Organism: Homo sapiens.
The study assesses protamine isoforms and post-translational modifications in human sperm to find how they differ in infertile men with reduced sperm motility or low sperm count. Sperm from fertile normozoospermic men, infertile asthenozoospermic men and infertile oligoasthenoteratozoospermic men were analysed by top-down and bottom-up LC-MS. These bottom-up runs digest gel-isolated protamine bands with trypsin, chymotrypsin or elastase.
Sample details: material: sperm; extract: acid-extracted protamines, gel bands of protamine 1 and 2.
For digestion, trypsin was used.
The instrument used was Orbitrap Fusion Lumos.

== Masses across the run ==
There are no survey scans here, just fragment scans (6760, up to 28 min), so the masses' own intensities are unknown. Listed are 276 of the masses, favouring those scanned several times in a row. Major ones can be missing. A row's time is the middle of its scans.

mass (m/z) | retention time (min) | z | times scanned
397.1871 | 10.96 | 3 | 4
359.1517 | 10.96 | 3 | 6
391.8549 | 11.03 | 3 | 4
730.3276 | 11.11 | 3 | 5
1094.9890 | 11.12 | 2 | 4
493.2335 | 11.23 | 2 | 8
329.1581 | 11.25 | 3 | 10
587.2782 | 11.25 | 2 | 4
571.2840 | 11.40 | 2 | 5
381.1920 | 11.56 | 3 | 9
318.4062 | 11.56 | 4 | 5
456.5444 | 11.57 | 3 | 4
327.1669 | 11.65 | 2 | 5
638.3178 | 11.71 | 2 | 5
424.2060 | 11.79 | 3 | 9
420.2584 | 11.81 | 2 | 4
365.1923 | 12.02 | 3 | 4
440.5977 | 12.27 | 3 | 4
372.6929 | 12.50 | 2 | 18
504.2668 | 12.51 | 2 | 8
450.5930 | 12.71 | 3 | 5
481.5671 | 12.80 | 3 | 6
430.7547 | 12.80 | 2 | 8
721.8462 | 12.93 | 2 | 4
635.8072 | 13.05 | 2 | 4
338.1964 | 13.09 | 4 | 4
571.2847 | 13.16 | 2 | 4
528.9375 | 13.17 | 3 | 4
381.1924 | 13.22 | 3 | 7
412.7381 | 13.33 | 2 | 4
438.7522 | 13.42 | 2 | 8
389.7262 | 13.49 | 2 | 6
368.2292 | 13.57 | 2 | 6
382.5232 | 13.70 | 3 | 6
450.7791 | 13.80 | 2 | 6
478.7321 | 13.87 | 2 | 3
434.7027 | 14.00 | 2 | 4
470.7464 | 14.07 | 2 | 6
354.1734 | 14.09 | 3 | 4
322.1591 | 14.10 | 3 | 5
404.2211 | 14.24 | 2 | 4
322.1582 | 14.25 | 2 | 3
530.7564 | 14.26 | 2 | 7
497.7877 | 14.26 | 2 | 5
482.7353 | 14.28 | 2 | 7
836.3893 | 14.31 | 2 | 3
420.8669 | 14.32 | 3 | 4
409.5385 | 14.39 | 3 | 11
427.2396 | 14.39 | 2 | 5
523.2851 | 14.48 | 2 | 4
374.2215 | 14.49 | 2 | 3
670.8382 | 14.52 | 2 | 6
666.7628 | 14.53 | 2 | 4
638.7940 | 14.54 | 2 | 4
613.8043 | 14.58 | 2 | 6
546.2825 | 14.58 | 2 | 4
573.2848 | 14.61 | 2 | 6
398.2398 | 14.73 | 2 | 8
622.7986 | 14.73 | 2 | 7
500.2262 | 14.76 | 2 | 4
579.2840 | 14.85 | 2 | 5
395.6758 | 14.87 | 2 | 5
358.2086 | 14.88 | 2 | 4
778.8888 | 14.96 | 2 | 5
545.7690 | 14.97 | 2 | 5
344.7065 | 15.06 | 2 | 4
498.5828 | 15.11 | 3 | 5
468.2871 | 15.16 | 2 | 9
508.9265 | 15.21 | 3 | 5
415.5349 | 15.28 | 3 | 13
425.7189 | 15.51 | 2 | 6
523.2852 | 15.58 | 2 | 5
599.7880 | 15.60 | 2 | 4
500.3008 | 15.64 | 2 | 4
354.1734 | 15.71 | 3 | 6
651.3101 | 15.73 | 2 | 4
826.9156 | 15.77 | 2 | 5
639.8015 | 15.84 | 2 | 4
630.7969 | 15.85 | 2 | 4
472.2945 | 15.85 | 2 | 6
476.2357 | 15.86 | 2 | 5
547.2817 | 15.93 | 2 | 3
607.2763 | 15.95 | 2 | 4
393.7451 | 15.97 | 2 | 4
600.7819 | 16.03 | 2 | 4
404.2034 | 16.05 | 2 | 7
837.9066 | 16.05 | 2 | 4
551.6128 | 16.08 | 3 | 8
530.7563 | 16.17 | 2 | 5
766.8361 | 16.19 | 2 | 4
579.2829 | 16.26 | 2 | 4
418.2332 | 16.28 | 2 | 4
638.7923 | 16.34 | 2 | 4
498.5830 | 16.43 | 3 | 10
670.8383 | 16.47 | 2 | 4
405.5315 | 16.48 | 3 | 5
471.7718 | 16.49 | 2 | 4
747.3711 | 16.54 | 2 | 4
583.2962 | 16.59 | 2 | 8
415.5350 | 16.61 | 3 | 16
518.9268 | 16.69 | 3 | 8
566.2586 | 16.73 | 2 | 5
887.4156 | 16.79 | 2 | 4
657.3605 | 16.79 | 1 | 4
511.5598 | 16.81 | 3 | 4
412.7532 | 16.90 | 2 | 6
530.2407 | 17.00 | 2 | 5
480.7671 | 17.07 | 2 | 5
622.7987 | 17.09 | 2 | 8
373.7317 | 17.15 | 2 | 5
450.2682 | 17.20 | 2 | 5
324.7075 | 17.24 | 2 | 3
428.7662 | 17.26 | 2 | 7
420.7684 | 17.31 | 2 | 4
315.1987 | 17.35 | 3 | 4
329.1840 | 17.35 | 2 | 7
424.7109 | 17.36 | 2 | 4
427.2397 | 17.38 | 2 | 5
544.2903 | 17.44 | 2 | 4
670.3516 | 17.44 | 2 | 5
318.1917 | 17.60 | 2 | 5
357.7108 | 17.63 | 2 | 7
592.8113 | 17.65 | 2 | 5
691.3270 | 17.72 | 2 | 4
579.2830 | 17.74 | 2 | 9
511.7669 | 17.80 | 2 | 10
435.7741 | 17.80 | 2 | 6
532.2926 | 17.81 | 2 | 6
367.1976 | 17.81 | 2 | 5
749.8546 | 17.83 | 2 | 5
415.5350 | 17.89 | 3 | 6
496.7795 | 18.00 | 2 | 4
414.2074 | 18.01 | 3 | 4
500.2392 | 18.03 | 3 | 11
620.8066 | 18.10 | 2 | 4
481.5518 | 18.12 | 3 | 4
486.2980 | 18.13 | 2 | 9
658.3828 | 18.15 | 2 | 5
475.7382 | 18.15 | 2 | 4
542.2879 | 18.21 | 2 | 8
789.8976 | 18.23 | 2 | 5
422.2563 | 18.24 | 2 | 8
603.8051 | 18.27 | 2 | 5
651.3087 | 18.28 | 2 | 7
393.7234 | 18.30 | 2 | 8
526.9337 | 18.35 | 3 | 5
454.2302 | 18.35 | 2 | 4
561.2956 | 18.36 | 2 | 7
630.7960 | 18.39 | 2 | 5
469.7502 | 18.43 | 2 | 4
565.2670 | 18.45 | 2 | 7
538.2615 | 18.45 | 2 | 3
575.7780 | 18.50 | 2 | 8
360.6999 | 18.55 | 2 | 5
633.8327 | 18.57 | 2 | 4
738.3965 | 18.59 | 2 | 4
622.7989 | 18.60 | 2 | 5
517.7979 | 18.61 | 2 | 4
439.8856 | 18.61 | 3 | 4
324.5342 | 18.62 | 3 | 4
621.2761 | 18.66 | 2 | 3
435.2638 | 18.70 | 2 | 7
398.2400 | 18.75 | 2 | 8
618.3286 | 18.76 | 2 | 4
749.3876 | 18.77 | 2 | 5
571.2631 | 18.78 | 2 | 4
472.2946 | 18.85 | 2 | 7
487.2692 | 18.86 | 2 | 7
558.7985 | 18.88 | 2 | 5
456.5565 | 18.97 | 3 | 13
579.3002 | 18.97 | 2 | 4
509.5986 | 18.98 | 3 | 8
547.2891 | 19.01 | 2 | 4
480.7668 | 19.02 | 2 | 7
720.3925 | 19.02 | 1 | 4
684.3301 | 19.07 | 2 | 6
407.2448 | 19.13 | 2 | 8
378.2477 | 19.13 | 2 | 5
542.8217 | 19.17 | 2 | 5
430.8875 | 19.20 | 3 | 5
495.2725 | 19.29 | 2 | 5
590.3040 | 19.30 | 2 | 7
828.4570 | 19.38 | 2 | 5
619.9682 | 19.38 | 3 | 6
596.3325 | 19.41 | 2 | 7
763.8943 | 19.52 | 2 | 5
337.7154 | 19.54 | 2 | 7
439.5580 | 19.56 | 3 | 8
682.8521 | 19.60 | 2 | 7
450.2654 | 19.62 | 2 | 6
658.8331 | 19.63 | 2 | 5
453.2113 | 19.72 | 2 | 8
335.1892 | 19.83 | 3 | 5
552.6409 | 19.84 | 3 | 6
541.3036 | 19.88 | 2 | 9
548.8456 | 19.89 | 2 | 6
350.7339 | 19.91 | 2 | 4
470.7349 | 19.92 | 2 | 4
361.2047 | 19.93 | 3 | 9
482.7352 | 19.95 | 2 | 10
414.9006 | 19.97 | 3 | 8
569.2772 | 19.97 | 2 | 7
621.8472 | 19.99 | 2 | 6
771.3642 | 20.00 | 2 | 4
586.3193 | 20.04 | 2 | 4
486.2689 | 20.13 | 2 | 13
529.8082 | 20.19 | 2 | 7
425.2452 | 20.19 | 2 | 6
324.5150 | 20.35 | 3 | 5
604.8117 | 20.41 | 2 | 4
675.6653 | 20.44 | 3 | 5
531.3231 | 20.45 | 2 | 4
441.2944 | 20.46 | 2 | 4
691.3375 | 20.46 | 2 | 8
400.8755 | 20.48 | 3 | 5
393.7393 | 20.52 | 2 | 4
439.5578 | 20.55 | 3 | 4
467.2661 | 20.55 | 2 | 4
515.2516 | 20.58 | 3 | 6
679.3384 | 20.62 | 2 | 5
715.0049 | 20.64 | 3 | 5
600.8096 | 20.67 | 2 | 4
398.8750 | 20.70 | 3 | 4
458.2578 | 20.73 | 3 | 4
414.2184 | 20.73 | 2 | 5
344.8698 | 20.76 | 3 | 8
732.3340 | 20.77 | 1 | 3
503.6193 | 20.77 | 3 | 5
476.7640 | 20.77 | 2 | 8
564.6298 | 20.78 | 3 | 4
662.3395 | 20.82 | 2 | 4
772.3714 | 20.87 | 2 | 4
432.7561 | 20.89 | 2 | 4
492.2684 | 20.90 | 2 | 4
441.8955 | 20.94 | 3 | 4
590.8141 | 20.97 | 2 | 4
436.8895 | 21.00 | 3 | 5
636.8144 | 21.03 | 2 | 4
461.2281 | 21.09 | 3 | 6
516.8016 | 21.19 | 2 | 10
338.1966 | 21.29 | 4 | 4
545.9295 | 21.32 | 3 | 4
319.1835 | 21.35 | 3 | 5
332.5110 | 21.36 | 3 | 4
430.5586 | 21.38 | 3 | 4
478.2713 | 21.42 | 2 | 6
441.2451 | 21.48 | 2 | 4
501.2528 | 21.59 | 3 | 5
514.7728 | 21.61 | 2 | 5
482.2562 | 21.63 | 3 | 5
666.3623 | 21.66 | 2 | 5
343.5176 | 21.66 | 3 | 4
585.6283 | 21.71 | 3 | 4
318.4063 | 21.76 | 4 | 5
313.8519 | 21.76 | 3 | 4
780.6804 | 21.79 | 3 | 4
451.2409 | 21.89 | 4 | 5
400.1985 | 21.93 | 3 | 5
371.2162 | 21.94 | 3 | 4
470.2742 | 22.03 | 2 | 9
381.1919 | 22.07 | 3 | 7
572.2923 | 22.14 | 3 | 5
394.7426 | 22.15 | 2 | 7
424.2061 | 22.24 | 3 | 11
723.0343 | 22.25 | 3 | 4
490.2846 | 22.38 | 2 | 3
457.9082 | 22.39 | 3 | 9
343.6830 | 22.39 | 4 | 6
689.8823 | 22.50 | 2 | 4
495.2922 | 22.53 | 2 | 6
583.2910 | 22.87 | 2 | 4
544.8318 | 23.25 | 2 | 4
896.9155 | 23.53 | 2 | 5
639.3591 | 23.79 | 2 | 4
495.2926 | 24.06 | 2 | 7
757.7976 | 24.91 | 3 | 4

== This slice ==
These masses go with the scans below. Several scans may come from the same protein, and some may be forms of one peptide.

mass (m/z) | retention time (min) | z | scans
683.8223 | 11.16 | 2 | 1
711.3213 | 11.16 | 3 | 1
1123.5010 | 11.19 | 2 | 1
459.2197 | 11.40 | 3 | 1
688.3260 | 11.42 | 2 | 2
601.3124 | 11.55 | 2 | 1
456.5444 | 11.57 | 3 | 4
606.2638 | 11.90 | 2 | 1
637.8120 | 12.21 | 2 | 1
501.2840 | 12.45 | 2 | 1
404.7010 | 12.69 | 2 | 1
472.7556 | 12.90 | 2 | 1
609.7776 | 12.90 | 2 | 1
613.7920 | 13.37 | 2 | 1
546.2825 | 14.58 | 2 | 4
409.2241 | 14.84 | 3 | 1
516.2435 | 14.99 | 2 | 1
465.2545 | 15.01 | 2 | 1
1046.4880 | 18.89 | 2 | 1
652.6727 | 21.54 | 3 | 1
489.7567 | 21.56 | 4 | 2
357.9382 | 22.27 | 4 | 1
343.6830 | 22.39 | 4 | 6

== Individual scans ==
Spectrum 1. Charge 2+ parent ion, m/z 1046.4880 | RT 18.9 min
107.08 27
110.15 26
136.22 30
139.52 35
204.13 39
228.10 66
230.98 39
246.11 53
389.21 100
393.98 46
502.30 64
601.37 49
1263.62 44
Best hit: SSAINEEDGSSEEGVVINAGK [0.90]
Peak annotations:
204.13	y2
389.21	y4
502.30	y5
601.37	y6
246.11	b3
228.10	b3-H2O

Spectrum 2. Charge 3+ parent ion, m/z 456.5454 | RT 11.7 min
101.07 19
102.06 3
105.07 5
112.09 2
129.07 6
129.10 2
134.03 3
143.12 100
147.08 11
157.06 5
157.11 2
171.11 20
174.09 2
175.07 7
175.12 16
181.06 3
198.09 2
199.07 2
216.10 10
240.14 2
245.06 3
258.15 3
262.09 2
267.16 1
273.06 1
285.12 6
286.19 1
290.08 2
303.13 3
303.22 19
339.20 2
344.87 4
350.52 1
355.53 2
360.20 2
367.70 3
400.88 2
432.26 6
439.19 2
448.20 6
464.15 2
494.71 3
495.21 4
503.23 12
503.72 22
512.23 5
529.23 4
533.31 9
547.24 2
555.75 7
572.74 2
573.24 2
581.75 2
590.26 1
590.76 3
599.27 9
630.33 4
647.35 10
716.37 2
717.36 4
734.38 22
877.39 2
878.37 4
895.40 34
Best hit: GLSSQ(deam)C(cam)SNTEKR [0.95]
Peak annotations:
175.12	y1
303.22	y2
432.26	y3
533.31	y4
267.16	y4^2
647.35	y5
734.38	y6
367.70	y6^2
512.23	y8^2
555.75	y9^2
599.27	y10^2
171.11	b2
258.15	b3
157.11	y1-H2O
286.19	y2-NH3
630.33	y5-NH3
716.37	y6-H2O
717.36	y6-NH3
877.39	y7-NH3
439.19	y7-NH3^2
503.23	y8-H2O^2
503.72	y8-NH3^2
590.26	y10-H2O^2
590.76	y10-NH3^2
240.14	b3-H2O
143.12	a2
147.08	internal SS-CO
157.06	internal SS-H2O
175.07	internal SS
198.09	internal NT-H2O
216.10	internal NT
262.09	internal Q(deam)C(cam)-CO
285.12	internal SNT-H2O
290.08	internal Q(deam)C(cam)
303.13	internal SNT
464.15	internal SSQ(deam)C(cam)
102.06	imm. E
112.09	imm. R-NH3

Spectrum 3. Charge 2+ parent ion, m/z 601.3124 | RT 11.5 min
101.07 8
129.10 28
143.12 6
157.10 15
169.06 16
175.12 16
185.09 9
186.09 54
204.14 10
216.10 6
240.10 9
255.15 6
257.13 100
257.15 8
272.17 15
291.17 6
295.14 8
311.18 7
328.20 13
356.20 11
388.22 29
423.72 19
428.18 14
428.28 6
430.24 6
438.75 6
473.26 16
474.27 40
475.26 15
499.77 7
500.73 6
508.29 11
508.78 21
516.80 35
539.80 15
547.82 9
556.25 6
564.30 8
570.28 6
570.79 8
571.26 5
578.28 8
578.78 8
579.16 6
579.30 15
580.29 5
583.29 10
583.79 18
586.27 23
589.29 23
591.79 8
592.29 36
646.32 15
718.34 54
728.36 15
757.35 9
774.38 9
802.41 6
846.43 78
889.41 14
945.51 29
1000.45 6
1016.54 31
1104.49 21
Best hit: GQAVKEDTTPR [0.99]
Peak annotations:
175.12	y1
272.17	y2
474.27	y4
589.29	y5
718.34	y6
846.43	y7
423.72	y7^2
945.51	y8
473.26	y8^2
1016.54	y9
508.78	y9^2
186.09	b2
257.13	b3
356.20	b4
728.36	b7
255.15	y2-NH3
499.77	y9-H2O^2
564.30	y10-NH3^2
169.06	b2-NH3
240.10	b3-NH3
328.20	a4
101.07	imm. Q

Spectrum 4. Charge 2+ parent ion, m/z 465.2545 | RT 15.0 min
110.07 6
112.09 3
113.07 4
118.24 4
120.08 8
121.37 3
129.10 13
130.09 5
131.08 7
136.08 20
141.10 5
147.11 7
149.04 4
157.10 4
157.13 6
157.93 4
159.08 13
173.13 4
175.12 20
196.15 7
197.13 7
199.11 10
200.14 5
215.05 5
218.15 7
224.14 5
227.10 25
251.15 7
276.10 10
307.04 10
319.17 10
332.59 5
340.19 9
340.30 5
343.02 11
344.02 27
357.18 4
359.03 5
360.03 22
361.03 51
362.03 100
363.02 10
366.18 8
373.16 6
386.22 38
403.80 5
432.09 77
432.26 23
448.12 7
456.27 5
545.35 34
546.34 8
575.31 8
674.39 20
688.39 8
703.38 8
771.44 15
Best hit: ASPEIISGR [0.99]
Peak annotations:
175.12	y1
319.17	y3
432.26	y4
545.35	y5
674.39	y6
771.44	y7
386.22	y7^2
159.08	b2
131.08	a2
340.19	internal PEI
112.09	imm. R-NH3

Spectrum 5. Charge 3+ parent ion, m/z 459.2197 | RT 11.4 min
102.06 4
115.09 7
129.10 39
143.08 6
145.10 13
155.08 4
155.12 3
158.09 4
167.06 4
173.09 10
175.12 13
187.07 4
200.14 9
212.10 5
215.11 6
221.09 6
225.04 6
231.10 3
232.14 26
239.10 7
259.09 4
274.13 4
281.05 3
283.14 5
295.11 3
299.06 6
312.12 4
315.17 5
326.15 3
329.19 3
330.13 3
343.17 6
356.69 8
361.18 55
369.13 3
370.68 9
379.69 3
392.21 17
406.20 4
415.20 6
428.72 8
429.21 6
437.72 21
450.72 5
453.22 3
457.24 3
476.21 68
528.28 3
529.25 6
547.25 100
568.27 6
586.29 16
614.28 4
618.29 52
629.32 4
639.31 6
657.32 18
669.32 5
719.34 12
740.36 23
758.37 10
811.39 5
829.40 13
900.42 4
Best hit: AKEEAGATAADEGR [0.95]
Peak annotations:
175.12	y1
232.14	y2
361.18	y3
476.21	y4
547.25	y5
274.13	y5^2
618.29	y6
719.34	y7
200.14	b2
329.19	b3
586.29	b6
657.32	b7
758.37	b8
379.69	b8^2
829.40	b9
158.09	y1-NH3
215.11	y2-NH3
343.17	y3-H2O
415.20	y9-H2O^2
900.42	y10-H2O
450.72	y10-H2O^2
568.27	b6-H2O
639.31	b7-H2O
740.36	b8-H2O
370.68	b8-H2O^2
811.39	b9-H2O
406.20	b9-H2O^2
629.32	a7
453.22	parent-H2O^3
115.09	internal AA-CO
143.08	internal AA
145.10	internal AT-CO
155.08	internal AT-H2O
173.09	internal AT
187.07	internal AD
231.10	internal EE-CO
259.09	internal EE
312.12	internal EEA-H2O
315.17	internal ATAA
330.13	internal EEA
102.06	imm. E

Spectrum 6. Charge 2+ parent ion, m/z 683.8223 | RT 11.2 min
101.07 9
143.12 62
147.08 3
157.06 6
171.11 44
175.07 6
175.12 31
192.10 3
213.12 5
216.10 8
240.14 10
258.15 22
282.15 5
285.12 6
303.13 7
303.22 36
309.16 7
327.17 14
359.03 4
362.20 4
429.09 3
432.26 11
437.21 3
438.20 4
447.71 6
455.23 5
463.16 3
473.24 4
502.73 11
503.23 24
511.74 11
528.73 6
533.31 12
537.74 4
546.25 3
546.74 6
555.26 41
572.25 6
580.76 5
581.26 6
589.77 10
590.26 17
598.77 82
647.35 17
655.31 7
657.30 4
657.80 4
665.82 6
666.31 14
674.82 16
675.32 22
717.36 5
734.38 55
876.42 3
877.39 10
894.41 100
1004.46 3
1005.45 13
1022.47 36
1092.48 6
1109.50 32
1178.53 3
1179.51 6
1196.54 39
Against scan 2, this peptide measures about 0.98 Da lighter. Recurring here: scan 2's b2, b3, y1, y2, y3, y4, y5 and y6. Shifted by that mass, divided by the ion's charge: scan 2's y8^2 to 511.74, y9^2 to 555.26, y10^2 to 598.77.
Best hit: GLSSQC(cam)SNTEKR [0.99]
Peak annotations:
175.12	y1
303.22	y2
432.26	y3
533.31	y4
647.35	y5
734.38	y6
894.41	y7
447.71	y7^2
1022.47	y8
511.74	y8^2
1109.50	y9
555.26	y9^2
1196.54	y10
598.77	y10^2
655.31	y11^2
171.11	b2
258.15	b3
473.24	b5
717.36	y6-NH3
877.39	y7-NH3
1004.46	y8-H2O
1005.45	y8-NH3
502.73	y8-H2O^2
503.23	y8-NH3^2
1092.48	y9-NH3
546.25	y9-H2O^2
546.74	y9-NH3^2
1178.53	y10-H2O
1179.51	y10-NH3
589.77	y10-H2O^2
590.26	y10-NH3^2
240.14	b3-H2O
327.17	b4-H2O
455.23	b5-H2O
143.12	a2
674.82	parent-H2O^2
675.32	parent-NH3^2
147.08	internal SS-CO
157.06	internal SS-H2O
175.07	internal SS
216.10	internal SQ
285.12	internal SSQ-H2O
303.13	internal SSQ
463.16	internal SSQC(cam)
101.07	imm. Q

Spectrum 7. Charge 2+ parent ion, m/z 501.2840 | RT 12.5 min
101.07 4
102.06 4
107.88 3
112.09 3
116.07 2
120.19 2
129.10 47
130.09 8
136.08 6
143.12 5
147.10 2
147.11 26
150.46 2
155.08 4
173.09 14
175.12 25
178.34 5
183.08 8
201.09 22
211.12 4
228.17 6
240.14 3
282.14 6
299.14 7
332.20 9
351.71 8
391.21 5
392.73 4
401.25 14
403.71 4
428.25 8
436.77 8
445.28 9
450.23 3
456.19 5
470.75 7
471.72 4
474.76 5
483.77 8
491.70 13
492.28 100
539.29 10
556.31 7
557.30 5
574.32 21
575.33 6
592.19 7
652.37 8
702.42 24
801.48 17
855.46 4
Best hit: EAVKELGQK [0.99]
Peak annotations:
147.11	y1
332.20	y3
445.28	y4
574.32	y5
702.42	y6
351.71	y6^2
801.48	y7
401.25	y7^2
436.77	y8^2
201.09	b2
428.25	b4
557.30	b5
855.46	b8
129.10	y1-H2O
130.09	y1-NH3
556.31	y5-H2O
392.73	y7-NH3^2
183.08	b2-H2O
282.14	b3-H2O
539.29	b5-H2O
652.37	b6-H2O
102.06	a1
173.09	a2
492.28	parent-H2O^2
228.17	internal VK
101.07	imm. Q

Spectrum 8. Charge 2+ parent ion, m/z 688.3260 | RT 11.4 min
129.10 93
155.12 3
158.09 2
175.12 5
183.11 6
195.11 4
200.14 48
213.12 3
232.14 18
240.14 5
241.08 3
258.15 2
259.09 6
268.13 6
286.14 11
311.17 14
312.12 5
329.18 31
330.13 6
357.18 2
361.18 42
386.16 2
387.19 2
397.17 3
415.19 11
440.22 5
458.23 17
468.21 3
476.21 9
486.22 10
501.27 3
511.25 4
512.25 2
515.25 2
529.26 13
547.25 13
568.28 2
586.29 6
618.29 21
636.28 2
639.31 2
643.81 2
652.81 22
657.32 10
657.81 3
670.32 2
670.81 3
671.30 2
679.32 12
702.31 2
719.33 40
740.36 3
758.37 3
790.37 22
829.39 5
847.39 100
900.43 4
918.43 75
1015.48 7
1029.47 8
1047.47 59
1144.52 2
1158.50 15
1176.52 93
Same neutral mass as scan 5, at another charge and at about the same time. The peaks in common include scan 5's b8, y1, y2, y3, y4, y5, y6 and y7.
Best hit: AKEEAGATAADEGR [0.99]
Peak annotations:
175.12	y1
232.14	y2
361.18	y3
476.21	y4
547.25	y5
618.29	y6
719.33	y7
790.37	y8
847.39	y9
918.43	y10
1047.47	y11
1176.52	y12
652.81	y13^2
200.14	b2
329.18	b3
458.23	b4
529.26	b5
586.29	b6
657.32	b7
758.37	b8
1015.48	b11
1144.52	b12
158.09	y1-NH3
702.31	y7-NH3
1029.47	y11-H2O
1158.50	y12-H2O
643.81	y13-H2O^2
183.11	b2-NH3
311.17	b3-H2O
440.22	b4-H2O
511.25	b5-H2O
568.28	b6-H2O
639.31	b7-H2O
740.36	b8-H2O
501.27	a5
679.32	parent-H2O^2
240.14	internal KE-H2O
241.08	internal EE-H2O
258.15	internal KE
259.09	internal EE
312.12	internal EEA-H2O
330.13	internal EEA
387.19	internal KEE

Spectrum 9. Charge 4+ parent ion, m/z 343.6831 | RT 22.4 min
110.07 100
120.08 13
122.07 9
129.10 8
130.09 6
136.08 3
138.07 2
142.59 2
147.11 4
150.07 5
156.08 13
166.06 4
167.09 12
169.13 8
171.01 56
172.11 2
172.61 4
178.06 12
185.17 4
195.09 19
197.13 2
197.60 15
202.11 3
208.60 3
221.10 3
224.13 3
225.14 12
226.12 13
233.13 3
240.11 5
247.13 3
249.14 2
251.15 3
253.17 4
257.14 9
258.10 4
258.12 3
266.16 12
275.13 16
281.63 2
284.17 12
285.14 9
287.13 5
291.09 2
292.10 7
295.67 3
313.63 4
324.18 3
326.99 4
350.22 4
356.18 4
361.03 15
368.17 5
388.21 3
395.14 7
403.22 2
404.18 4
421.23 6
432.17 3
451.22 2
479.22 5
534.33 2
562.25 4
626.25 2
Best hit: GHFHM(ox)IVIHHK [0.99]
Peak annotations:
147.11	y1
284.17	y2
142.59	y2^2
421.23	y3
195.09	b2
479.22	b4
240.11	b4^2
626.25	b5
313.63	b5^2
129.10	y1-H2O
130.09	y1-NH3
266.16	y2-H2O
403.22	y3-H2O
562.25	b5-CH4SO
167.09	a2
451.22	a4
350.22	internal VIH
388.21	internal IHH
432.17	internal FHM(ox)
110.07	imm. H
120.08	imm. F

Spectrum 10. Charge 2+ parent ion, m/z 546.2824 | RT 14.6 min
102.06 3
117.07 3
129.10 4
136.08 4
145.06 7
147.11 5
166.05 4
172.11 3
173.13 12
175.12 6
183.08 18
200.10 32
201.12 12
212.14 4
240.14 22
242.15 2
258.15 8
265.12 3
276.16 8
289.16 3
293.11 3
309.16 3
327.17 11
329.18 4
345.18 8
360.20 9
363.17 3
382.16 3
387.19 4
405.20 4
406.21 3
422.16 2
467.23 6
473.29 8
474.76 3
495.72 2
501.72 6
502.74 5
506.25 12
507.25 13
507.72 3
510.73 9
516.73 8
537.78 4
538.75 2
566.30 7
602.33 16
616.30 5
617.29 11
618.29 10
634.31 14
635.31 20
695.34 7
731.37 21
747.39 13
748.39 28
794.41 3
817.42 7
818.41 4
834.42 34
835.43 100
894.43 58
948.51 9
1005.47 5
Best hit: GSISIQTEEK [0.99]
Peak annotations:
147.11	y1
276.16	y2
405.20	y3
506.25	y4
634.31	y5
747.39	y6
834.42	y7
145.06	b2
258.15	b3
345.18	b4
129.10	y1-H2O
387.19	y3-H2O
616.30	y5-H2O
240.14	b3-H2O
327.17	b4-H2O
117.07	a2
329.18	internal SIQ
102.06	imm. E

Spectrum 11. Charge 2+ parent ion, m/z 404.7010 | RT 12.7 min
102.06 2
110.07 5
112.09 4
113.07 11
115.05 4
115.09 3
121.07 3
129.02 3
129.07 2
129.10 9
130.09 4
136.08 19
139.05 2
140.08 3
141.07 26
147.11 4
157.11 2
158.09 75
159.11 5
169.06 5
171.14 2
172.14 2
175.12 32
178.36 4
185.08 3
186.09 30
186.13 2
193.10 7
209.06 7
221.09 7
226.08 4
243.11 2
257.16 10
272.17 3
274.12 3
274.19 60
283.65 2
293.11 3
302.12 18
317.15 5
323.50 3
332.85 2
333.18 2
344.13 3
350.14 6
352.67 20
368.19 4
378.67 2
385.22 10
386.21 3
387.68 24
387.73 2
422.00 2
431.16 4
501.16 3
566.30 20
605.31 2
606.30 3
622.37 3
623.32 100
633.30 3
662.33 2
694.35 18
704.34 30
Best hit: NAGYEVR [0.98]
Peak annotations:
175.12	y1
274.19	y2
566.30	y4
283.65	y4^2
623.32	y5
694.35	y6
186.09	b2
243.11	b3
157.11	y1-H2O
257.16	y2-NH3
385.22	y3-H2O
605.31	y5-H2O
169.06	b2-NH3
226.08	b3-NH3
158.09	a2
129.07	internal AG
193.10	internal GY-CO
221.09	internal GY
293.11	internal YE
350.14	internal GYE
102.06	imm. E
112.09	imm. R-NH3
136.08	imm. Y

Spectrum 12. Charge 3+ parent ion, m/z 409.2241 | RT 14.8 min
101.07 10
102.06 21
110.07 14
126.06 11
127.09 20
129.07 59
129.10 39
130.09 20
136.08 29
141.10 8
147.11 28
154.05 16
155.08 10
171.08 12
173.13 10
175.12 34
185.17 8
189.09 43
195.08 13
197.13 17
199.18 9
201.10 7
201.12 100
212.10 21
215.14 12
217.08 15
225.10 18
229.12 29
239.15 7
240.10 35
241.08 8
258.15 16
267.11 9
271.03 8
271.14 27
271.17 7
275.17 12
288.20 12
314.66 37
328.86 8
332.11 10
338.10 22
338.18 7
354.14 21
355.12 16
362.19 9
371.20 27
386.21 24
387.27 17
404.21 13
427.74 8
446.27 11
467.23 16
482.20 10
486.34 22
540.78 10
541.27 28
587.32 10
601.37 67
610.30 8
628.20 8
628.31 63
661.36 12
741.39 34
Best hit: KQDLLSHEQK [0.99]
Peak annotations:
147.11	y1
275.17	y2
404.21	y3
541.27	y4
271.14	y4^2
628.31	y5
314.66	y5^2
741.39	y6
371.20	y6^2
427.74	y7^2
129.10	y1-H2O
130.09	y1-NH3
258.15	y2-NH3
386.21	y3-H2O
610.30	y5-H2O
362.19	y6-H2O^2
540.78	y9-NH3^2
239.15	b2-H2O
338.18	internal LSH
354.14	internal SHE
467.23	internal LSHE
482.20	internal SHEQ
101.07	imm. Q
102.06	imm. E
110.07	imm. H

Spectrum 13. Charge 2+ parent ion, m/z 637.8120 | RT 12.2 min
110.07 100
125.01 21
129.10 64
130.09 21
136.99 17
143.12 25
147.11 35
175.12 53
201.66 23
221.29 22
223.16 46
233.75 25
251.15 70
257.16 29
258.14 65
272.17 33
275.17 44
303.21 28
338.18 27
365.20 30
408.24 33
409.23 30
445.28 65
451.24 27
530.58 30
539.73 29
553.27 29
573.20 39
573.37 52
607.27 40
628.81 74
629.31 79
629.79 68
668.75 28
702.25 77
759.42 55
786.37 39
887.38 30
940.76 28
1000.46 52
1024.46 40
Best hit: HLNC(triox)GEKGIQK [0.90]
Peak annotations:
147.11	y1
275.17	y2
445.28	y4
573.37	y5
1024.46	y9
251.15	b2
365.20	b3
573.20	b5
702.25	b6
887.38	b8
1000.46	b9
129.10	y1-H2O
130.09	y1-NH3
257.16	y2-H2O
258.14	y2-NH3
223.16	a2
628.81	parent-H2O^2
629.31	parent-NH3^2
110.07	imm. H

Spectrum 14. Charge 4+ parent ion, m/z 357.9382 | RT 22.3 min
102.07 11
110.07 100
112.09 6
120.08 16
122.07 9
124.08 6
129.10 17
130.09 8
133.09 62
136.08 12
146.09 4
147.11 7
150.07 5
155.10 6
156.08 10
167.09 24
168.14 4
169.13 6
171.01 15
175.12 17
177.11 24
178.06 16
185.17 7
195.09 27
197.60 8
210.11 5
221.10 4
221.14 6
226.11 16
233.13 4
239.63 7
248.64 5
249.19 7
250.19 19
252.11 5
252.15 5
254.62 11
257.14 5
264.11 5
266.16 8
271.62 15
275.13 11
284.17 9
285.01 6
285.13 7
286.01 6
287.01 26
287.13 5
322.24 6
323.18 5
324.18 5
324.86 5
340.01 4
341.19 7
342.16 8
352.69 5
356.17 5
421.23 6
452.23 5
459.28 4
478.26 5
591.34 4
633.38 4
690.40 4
Best hit: GHFHM(ox)IVIHH(cam)K [0.35] or GHFHM(ox)IVIH(cam)HK [0.35]
Same sequence; the site is what is uncertain.
Peak annotations (first sequence):
147.11	y1
341.19	y2
478.26	y3
239.63	y3^2
591.34	y4
690.40	y5
195.09	b2
342.16	b3
129.10	y1-H2O
130.09	y1-NH3
323.18	y2-H2O
167.09	a2
110.07	imm. H
120.08	imm. F

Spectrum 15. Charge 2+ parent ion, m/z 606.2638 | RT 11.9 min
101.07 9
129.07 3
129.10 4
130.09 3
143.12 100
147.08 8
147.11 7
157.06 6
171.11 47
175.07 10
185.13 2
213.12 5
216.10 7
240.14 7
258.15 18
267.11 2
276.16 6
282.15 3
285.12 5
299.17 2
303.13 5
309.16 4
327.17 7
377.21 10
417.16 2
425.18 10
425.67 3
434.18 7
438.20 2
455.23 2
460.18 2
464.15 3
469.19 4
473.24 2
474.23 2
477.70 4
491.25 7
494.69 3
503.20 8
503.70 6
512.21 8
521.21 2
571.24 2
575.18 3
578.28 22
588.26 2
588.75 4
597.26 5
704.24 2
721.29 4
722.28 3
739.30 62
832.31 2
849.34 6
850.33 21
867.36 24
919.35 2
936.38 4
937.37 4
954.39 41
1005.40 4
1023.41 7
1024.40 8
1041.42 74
Relative to scan 2, the neutral mass is about 156.10 Da lighter. The peaks in common include scan 2's b2 and b3. Moved by the same mass, divided by the ion's charge: that scan's y2 to 147.11 (y1 here), y3 to 276.16 (y2 here), y4 to 377.21 (y3 here), y8^2 to 434.18 (y7^2 here), y9^2 to 477.70 (y8^2 here).
Best hit: GLSSQC(cam)SN(deam)TEK [0.80]
Peak annotations:
147.11	y1
276.16	y2
377.21	y3
739.30	y6
867.36	y7
434.18	y7^2
954.39	y8
477.70	y8^2
1041.42	y9
521.21	y9^2
171.11	b2
258.15	b3
473.24	b5
936.38	b9
129.10	y1-H2O
130.09	y1-NH3
721.29	y6-H2O
722.28	y6-NH3
849.34	y7-H2O
850.33	y7-NH3
425.18	y7-H2O^2
937.37	y8-NH3
469.19	y8-NH3^2
1023.41	y9-H2O
1024.40	y9-NH3
512.21	y9-H2O^2
240.14	b3-H2O
327.17	b4-H2O
455.23	b5-H2O
919.35	b9-NH3
143.12	a2
597.26	parent-H2O^2
147.08	internal SS-CO
157.06	internal SS-H2O
175.07	internal SS
216.10	internal SQ
285.12	internal SSQ-H2O
303.13	internal SSQ
464.15	internal C(cam)SN(deam)T
101.07	imm. Q

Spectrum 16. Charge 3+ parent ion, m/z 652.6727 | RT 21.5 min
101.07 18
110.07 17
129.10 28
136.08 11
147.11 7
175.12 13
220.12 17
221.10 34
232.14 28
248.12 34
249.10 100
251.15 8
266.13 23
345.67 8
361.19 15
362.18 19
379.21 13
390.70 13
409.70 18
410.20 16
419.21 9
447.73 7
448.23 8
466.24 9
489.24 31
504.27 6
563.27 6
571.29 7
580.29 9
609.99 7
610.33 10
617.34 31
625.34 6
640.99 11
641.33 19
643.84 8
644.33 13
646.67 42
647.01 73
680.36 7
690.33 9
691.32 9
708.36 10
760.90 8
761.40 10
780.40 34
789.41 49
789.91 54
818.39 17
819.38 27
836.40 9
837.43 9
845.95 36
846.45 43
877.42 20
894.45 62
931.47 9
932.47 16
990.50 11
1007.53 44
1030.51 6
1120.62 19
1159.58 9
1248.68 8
Best hit: QHLGGSQQLLNYKQEGR [0.99]
Peak annotations:
175.12	y1
232.14	y2
361.19	y3
489.24	y4
617.34	y5
780.40	y6
390.70	y6^2
894.45	y7
447.73	y7^2
1007.53	y8
504.27	y8^2
1120.62	y9
1248.68	y10
760.90	y13^2
789.41	y14^2
845.95	y15^2
609.99	y16^3
266.13	b2
379.21	b3
836.40	b8
877.42	y7-NH3
990.50	y8-NH3
680.36	y11-NH3^2
248.12	b2-H2O
249.10	b2-NH3
362.18	b3-NH3
419.21	b4-NH3
690.33	b7-H2O
691.32	b7-NH3
345.67	b7-H2O^2
818.39	b8-H2O
819.38	b8-NH3
409.70	b8-H2O^2
410.20	b8-NH3^2
931.47	b9-H2O
932.47	b9-NH3
466.24	b9-H2O^2
1159.58	b11-NH3
789.91	b14-NH3^2
101.07	a1
646.67	parent-H2O^3
647.01	parent-NH3^3
251.15	internal HL
110.07	imm. H
136.08	imm. Y
448.23	y7^2 isotope
610.33	y16^3 isotope
761.40	y13^2 isotope
846.45	y15^2 isotope

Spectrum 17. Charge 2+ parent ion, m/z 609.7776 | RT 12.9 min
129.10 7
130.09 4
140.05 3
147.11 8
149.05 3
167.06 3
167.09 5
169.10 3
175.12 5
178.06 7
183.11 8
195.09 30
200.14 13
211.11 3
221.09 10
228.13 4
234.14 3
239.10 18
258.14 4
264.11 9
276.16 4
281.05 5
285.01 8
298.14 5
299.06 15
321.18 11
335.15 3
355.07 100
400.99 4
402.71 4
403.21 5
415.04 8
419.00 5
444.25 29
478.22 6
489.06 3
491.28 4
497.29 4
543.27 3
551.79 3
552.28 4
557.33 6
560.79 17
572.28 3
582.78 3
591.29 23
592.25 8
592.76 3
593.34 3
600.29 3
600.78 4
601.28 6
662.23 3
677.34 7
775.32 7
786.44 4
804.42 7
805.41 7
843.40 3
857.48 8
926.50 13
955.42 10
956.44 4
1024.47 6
Best hit: GHS(ph)ATQLPAEK [0.99]
Peak annotations:
147.11	y1
276.16	y2
444.25	y4
557.33	y5
786.44	y7
857.48	y8
1024.47	y9
195.09	b2
662.23	b6
775.32	b7
129.10	y1-H2O
130.09	y1-NH3
258.14	y2-H2O
926.50	y9-H3PO4
264.11	b3-H3PO4
335.15	b4-H3PO4
677.34	b7-H3PO4
167.09	a2
560.79	parent-H3PO4^2
298.14	internal PAE

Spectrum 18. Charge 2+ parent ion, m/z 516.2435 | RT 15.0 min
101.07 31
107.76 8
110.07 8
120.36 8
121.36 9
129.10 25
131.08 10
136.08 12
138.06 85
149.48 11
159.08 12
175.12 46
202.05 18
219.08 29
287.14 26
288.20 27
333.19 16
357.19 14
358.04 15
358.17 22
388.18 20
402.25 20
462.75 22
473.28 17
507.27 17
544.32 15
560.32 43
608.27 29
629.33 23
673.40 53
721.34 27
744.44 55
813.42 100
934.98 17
Best hit: AM(ox)PSPEDLR [0.98]
Peak annotations:
175.12	y1
288.20	y2
629.33	y5
813.42	y7
219.08	b2

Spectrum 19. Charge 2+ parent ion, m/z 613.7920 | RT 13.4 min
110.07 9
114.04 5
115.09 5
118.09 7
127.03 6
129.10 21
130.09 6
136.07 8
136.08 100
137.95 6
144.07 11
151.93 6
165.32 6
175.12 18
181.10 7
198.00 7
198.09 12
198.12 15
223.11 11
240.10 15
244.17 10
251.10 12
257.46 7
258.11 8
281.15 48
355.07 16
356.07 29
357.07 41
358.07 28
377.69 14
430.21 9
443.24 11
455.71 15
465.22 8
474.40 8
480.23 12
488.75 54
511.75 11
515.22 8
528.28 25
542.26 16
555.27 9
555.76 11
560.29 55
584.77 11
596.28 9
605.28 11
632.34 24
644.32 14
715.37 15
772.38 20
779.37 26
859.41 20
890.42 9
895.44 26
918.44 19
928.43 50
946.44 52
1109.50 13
Best hit: GRTQGGSQSSYV [0.99]
Peak annotations:
118.09	y1
281.15	y2
443.24	b4
644.32	b7
772.38	b8
859.41	b9
430.21	b9^2
946.44	b10
1109.50	b11
555.27	b11^2
377.69	b8-H2O^2
928.43	b10-H2O
918.44	a10
605.28	parent-NH3^2
136.08	imm. Y

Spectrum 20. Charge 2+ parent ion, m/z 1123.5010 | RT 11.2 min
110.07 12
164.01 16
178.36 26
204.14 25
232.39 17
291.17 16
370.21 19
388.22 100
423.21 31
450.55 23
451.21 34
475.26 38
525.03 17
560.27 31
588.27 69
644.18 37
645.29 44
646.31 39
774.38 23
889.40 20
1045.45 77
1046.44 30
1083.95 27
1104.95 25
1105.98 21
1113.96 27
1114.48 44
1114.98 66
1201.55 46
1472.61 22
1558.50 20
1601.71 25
Best hit: GGQAHH(cam)GTQNPSQDQGNSPSGK [0.35]
Peak annotations:
204.14	y2
291.17	y3
388.22	y4
475.26	y5
646.31	y7
774.38	y8
889.40	y9
1201.55	y12
1601.71	y16
451.21	b5
645.29	b6
1045.45	b10
1472.61	b14
370.21	y4-H2O
423.21	a5
1114.48	parent-H2O^2
1114.98	parent-NH3^2
110.07	imm. H

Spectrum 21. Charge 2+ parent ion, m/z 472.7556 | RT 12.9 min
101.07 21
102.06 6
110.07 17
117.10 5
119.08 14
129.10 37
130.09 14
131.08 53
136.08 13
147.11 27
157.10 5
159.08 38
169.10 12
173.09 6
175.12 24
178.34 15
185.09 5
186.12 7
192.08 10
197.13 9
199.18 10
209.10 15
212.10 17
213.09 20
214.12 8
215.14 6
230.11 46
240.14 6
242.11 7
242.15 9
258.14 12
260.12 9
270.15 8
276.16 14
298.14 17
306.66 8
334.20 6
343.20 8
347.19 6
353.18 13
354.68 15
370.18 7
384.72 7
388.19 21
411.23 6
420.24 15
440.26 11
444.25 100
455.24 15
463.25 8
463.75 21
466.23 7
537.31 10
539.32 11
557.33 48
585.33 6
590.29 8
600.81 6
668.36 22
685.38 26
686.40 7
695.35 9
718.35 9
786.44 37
Against scan 17, the neutral mass is about 274.04 Da lighter. Recurring here: scan 17's y1, y2, y4, y5 and y7. Moved by the same mass: scan 17's b6 to 388.19 (b4 here).
Best hit: SATQLPAEK [0.99]
Peak annotations:
147.11	y1
276.16	y2
347.19	y3
444.25	y4
557.33	y5
685.38	y6
343.20	y6^2
786.44	y7
159.08	b2
260.12	b3
388.19	b4
129.10	y1-H2O
130.09	y1-NH3
258.14	y2-H2O
539.32	y5-H2O
668.36	y6-NH3
334.20	y6-H2O^2
384.72	y7-H2O^2
420.24	y8-H2O^2
242.11	b3-H2O
370.18	b4-H2O
131.08	a2
463.75	parent-H2O^2
169.10	internal PA
173.09	internal AT
212.10	internal TQ-H2O
230.11	internal TQ
242.15	internal QL
298.14	internal PAE
411.23	internal LPAE
101.07	imm. Q
102.06	imm. E

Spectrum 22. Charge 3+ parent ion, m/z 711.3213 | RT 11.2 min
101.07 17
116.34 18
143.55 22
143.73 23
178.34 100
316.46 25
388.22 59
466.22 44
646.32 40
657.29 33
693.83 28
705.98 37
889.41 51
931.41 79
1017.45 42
Best hit: GQAHHGTQNPSQDQGNSPSGK [0.90]
Peak annotations:
388.22	y4
646.32	y7
889.41	y9
1017.45	y10
931.41	b9
466.22	b9^2
101.07	imm. Q

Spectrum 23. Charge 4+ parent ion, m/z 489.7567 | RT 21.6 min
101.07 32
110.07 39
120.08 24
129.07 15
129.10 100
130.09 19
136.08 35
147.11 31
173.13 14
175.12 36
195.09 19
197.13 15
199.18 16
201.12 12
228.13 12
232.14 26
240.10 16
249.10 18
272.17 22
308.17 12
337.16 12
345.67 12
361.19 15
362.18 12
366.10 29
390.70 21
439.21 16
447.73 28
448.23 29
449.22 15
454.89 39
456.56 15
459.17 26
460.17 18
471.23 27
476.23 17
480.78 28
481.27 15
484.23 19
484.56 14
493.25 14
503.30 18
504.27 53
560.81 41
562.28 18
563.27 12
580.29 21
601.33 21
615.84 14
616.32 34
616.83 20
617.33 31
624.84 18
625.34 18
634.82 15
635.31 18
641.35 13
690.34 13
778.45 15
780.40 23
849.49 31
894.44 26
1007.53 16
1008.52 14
The same neutral mass as scan 16, at another charge and at about the same time. The peaks in common include that scan's y3, y5, y6, y6^2, y7, y7^2, y8 and y8^2.
Best hit: QHLGGSQQLLNYKQEGR [0.99]
Peak annotations:
175.12	y1
232.14	y2
361.19	y3
617.33	y5
780.40	y6
390.70	y6^2
894.44	y7
447.73	y7^2
1007.53	y8
504.27	y8^2
560.81	y9^2
624.84	y10^2
493.25	b5
580.29	b6
471.23	y4-H2O
439.21	y7-NH3^2
615.84	y10-H2O^2
249.10	b2-NH3
362.18	b3-NH3
476.23	b5-NH3
562.28	b6-H2O
690.34	b7-H2O
345.67	b7-H2O^2
101.07	a1
228.13	internal LN
110.07	imm. H
136.08	imm. Y
448.23	y7^2 isotope
625.34	y10^2 isotope

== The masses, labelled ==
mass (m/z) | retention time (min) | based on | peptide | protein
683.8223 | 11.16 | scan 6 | GLSSQC(cam)SNTEKR | SEMG2
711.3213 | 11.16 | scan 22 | GQAHHGTQNPSQDQGNSPSGK | SEMG2
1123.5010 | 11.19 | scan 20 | GGQAHH(cam)GTQNPSQDQGNSPSGK (only a guess) | SEMG2, if the peptide is right
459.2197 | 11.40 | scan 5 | AKEEAGATAADEGR | H1-7
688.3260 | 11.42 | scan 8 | AKEEAGATAADEGR | H1-7
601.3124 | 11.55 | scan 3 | GQAVKEDTTPR | H1-7
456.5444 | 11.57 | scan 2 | GLSSQ(deam)C(cam)SNTEKR | SEMG2
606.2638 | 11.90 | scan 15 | GLSSQC(cam)SN(deam)TEK (uncertain) | SEMG2, if the peptide is right
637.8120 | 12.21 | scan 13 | HLNC(triox)GEKGIQK | SEMG2
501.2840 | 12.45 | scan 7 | EAVKELGQK | TPPP2
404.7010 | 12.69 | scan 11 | NAGYEVR | H1-7
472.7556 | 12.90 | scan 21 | SATQLPAEK | H1-7
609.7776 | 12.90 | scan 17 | GHS(ph)ATQLPAEK | H1-7
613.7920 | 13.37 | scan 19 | GRTQGGSQSSYV | SEMG2
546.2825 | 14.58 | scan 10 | GSISIQTEEK | SEMG2
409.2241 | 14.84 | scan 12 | KQDLLSHEQK | SEMG2
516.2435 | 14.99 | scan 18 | AM(ox)PSPEDLR | MENT
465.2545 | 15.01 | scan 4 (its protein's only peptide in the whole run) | ASPEIISGR | MPC1L (rests on one peptide)
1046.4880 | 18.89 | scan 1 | SSAINEEDGSSEEGVVINAGK | MENT
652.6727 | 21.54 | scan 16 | QHLGGSQQLLNYKQEGR | SEMG2
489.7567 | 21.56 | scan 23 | QHLGGSQQLLNYKQEGR | SEMG2
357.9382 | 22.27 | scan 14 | GHFHM(ox)IVIHH(cam)K (only a guess) | SEMG2, if the peptide is right
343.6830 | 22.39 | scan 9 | GHFHM(ox)IVIHHK | SEMG2

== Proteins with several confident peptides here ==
- Scans 1 and 18: 2 peptides of Protein MENT (MENT, Q9BUN1). These scans cover residues 97-117 and 192-200 of its 341 residues.
- Scans 2, 6, 9, 10, 12, 13, 16, 19, 22 and 23: 8 peptides of Semenogelin-2 (SEMG2, Q02383). These scans cover residues 98-114, 121-131, 133-165, 184-195, 312-321, 357-367 and 534-543 of its 582 residues. Scans 14, 15 and 20 may belong here too.
- Scans 3, 5, 8, 11, 17 and 21: 5 peptides of Testis-specific H1 histone (H1-7, Q75WM6). These scans cover residues 34-44, 85-91 and 204-228 of its 255 residues.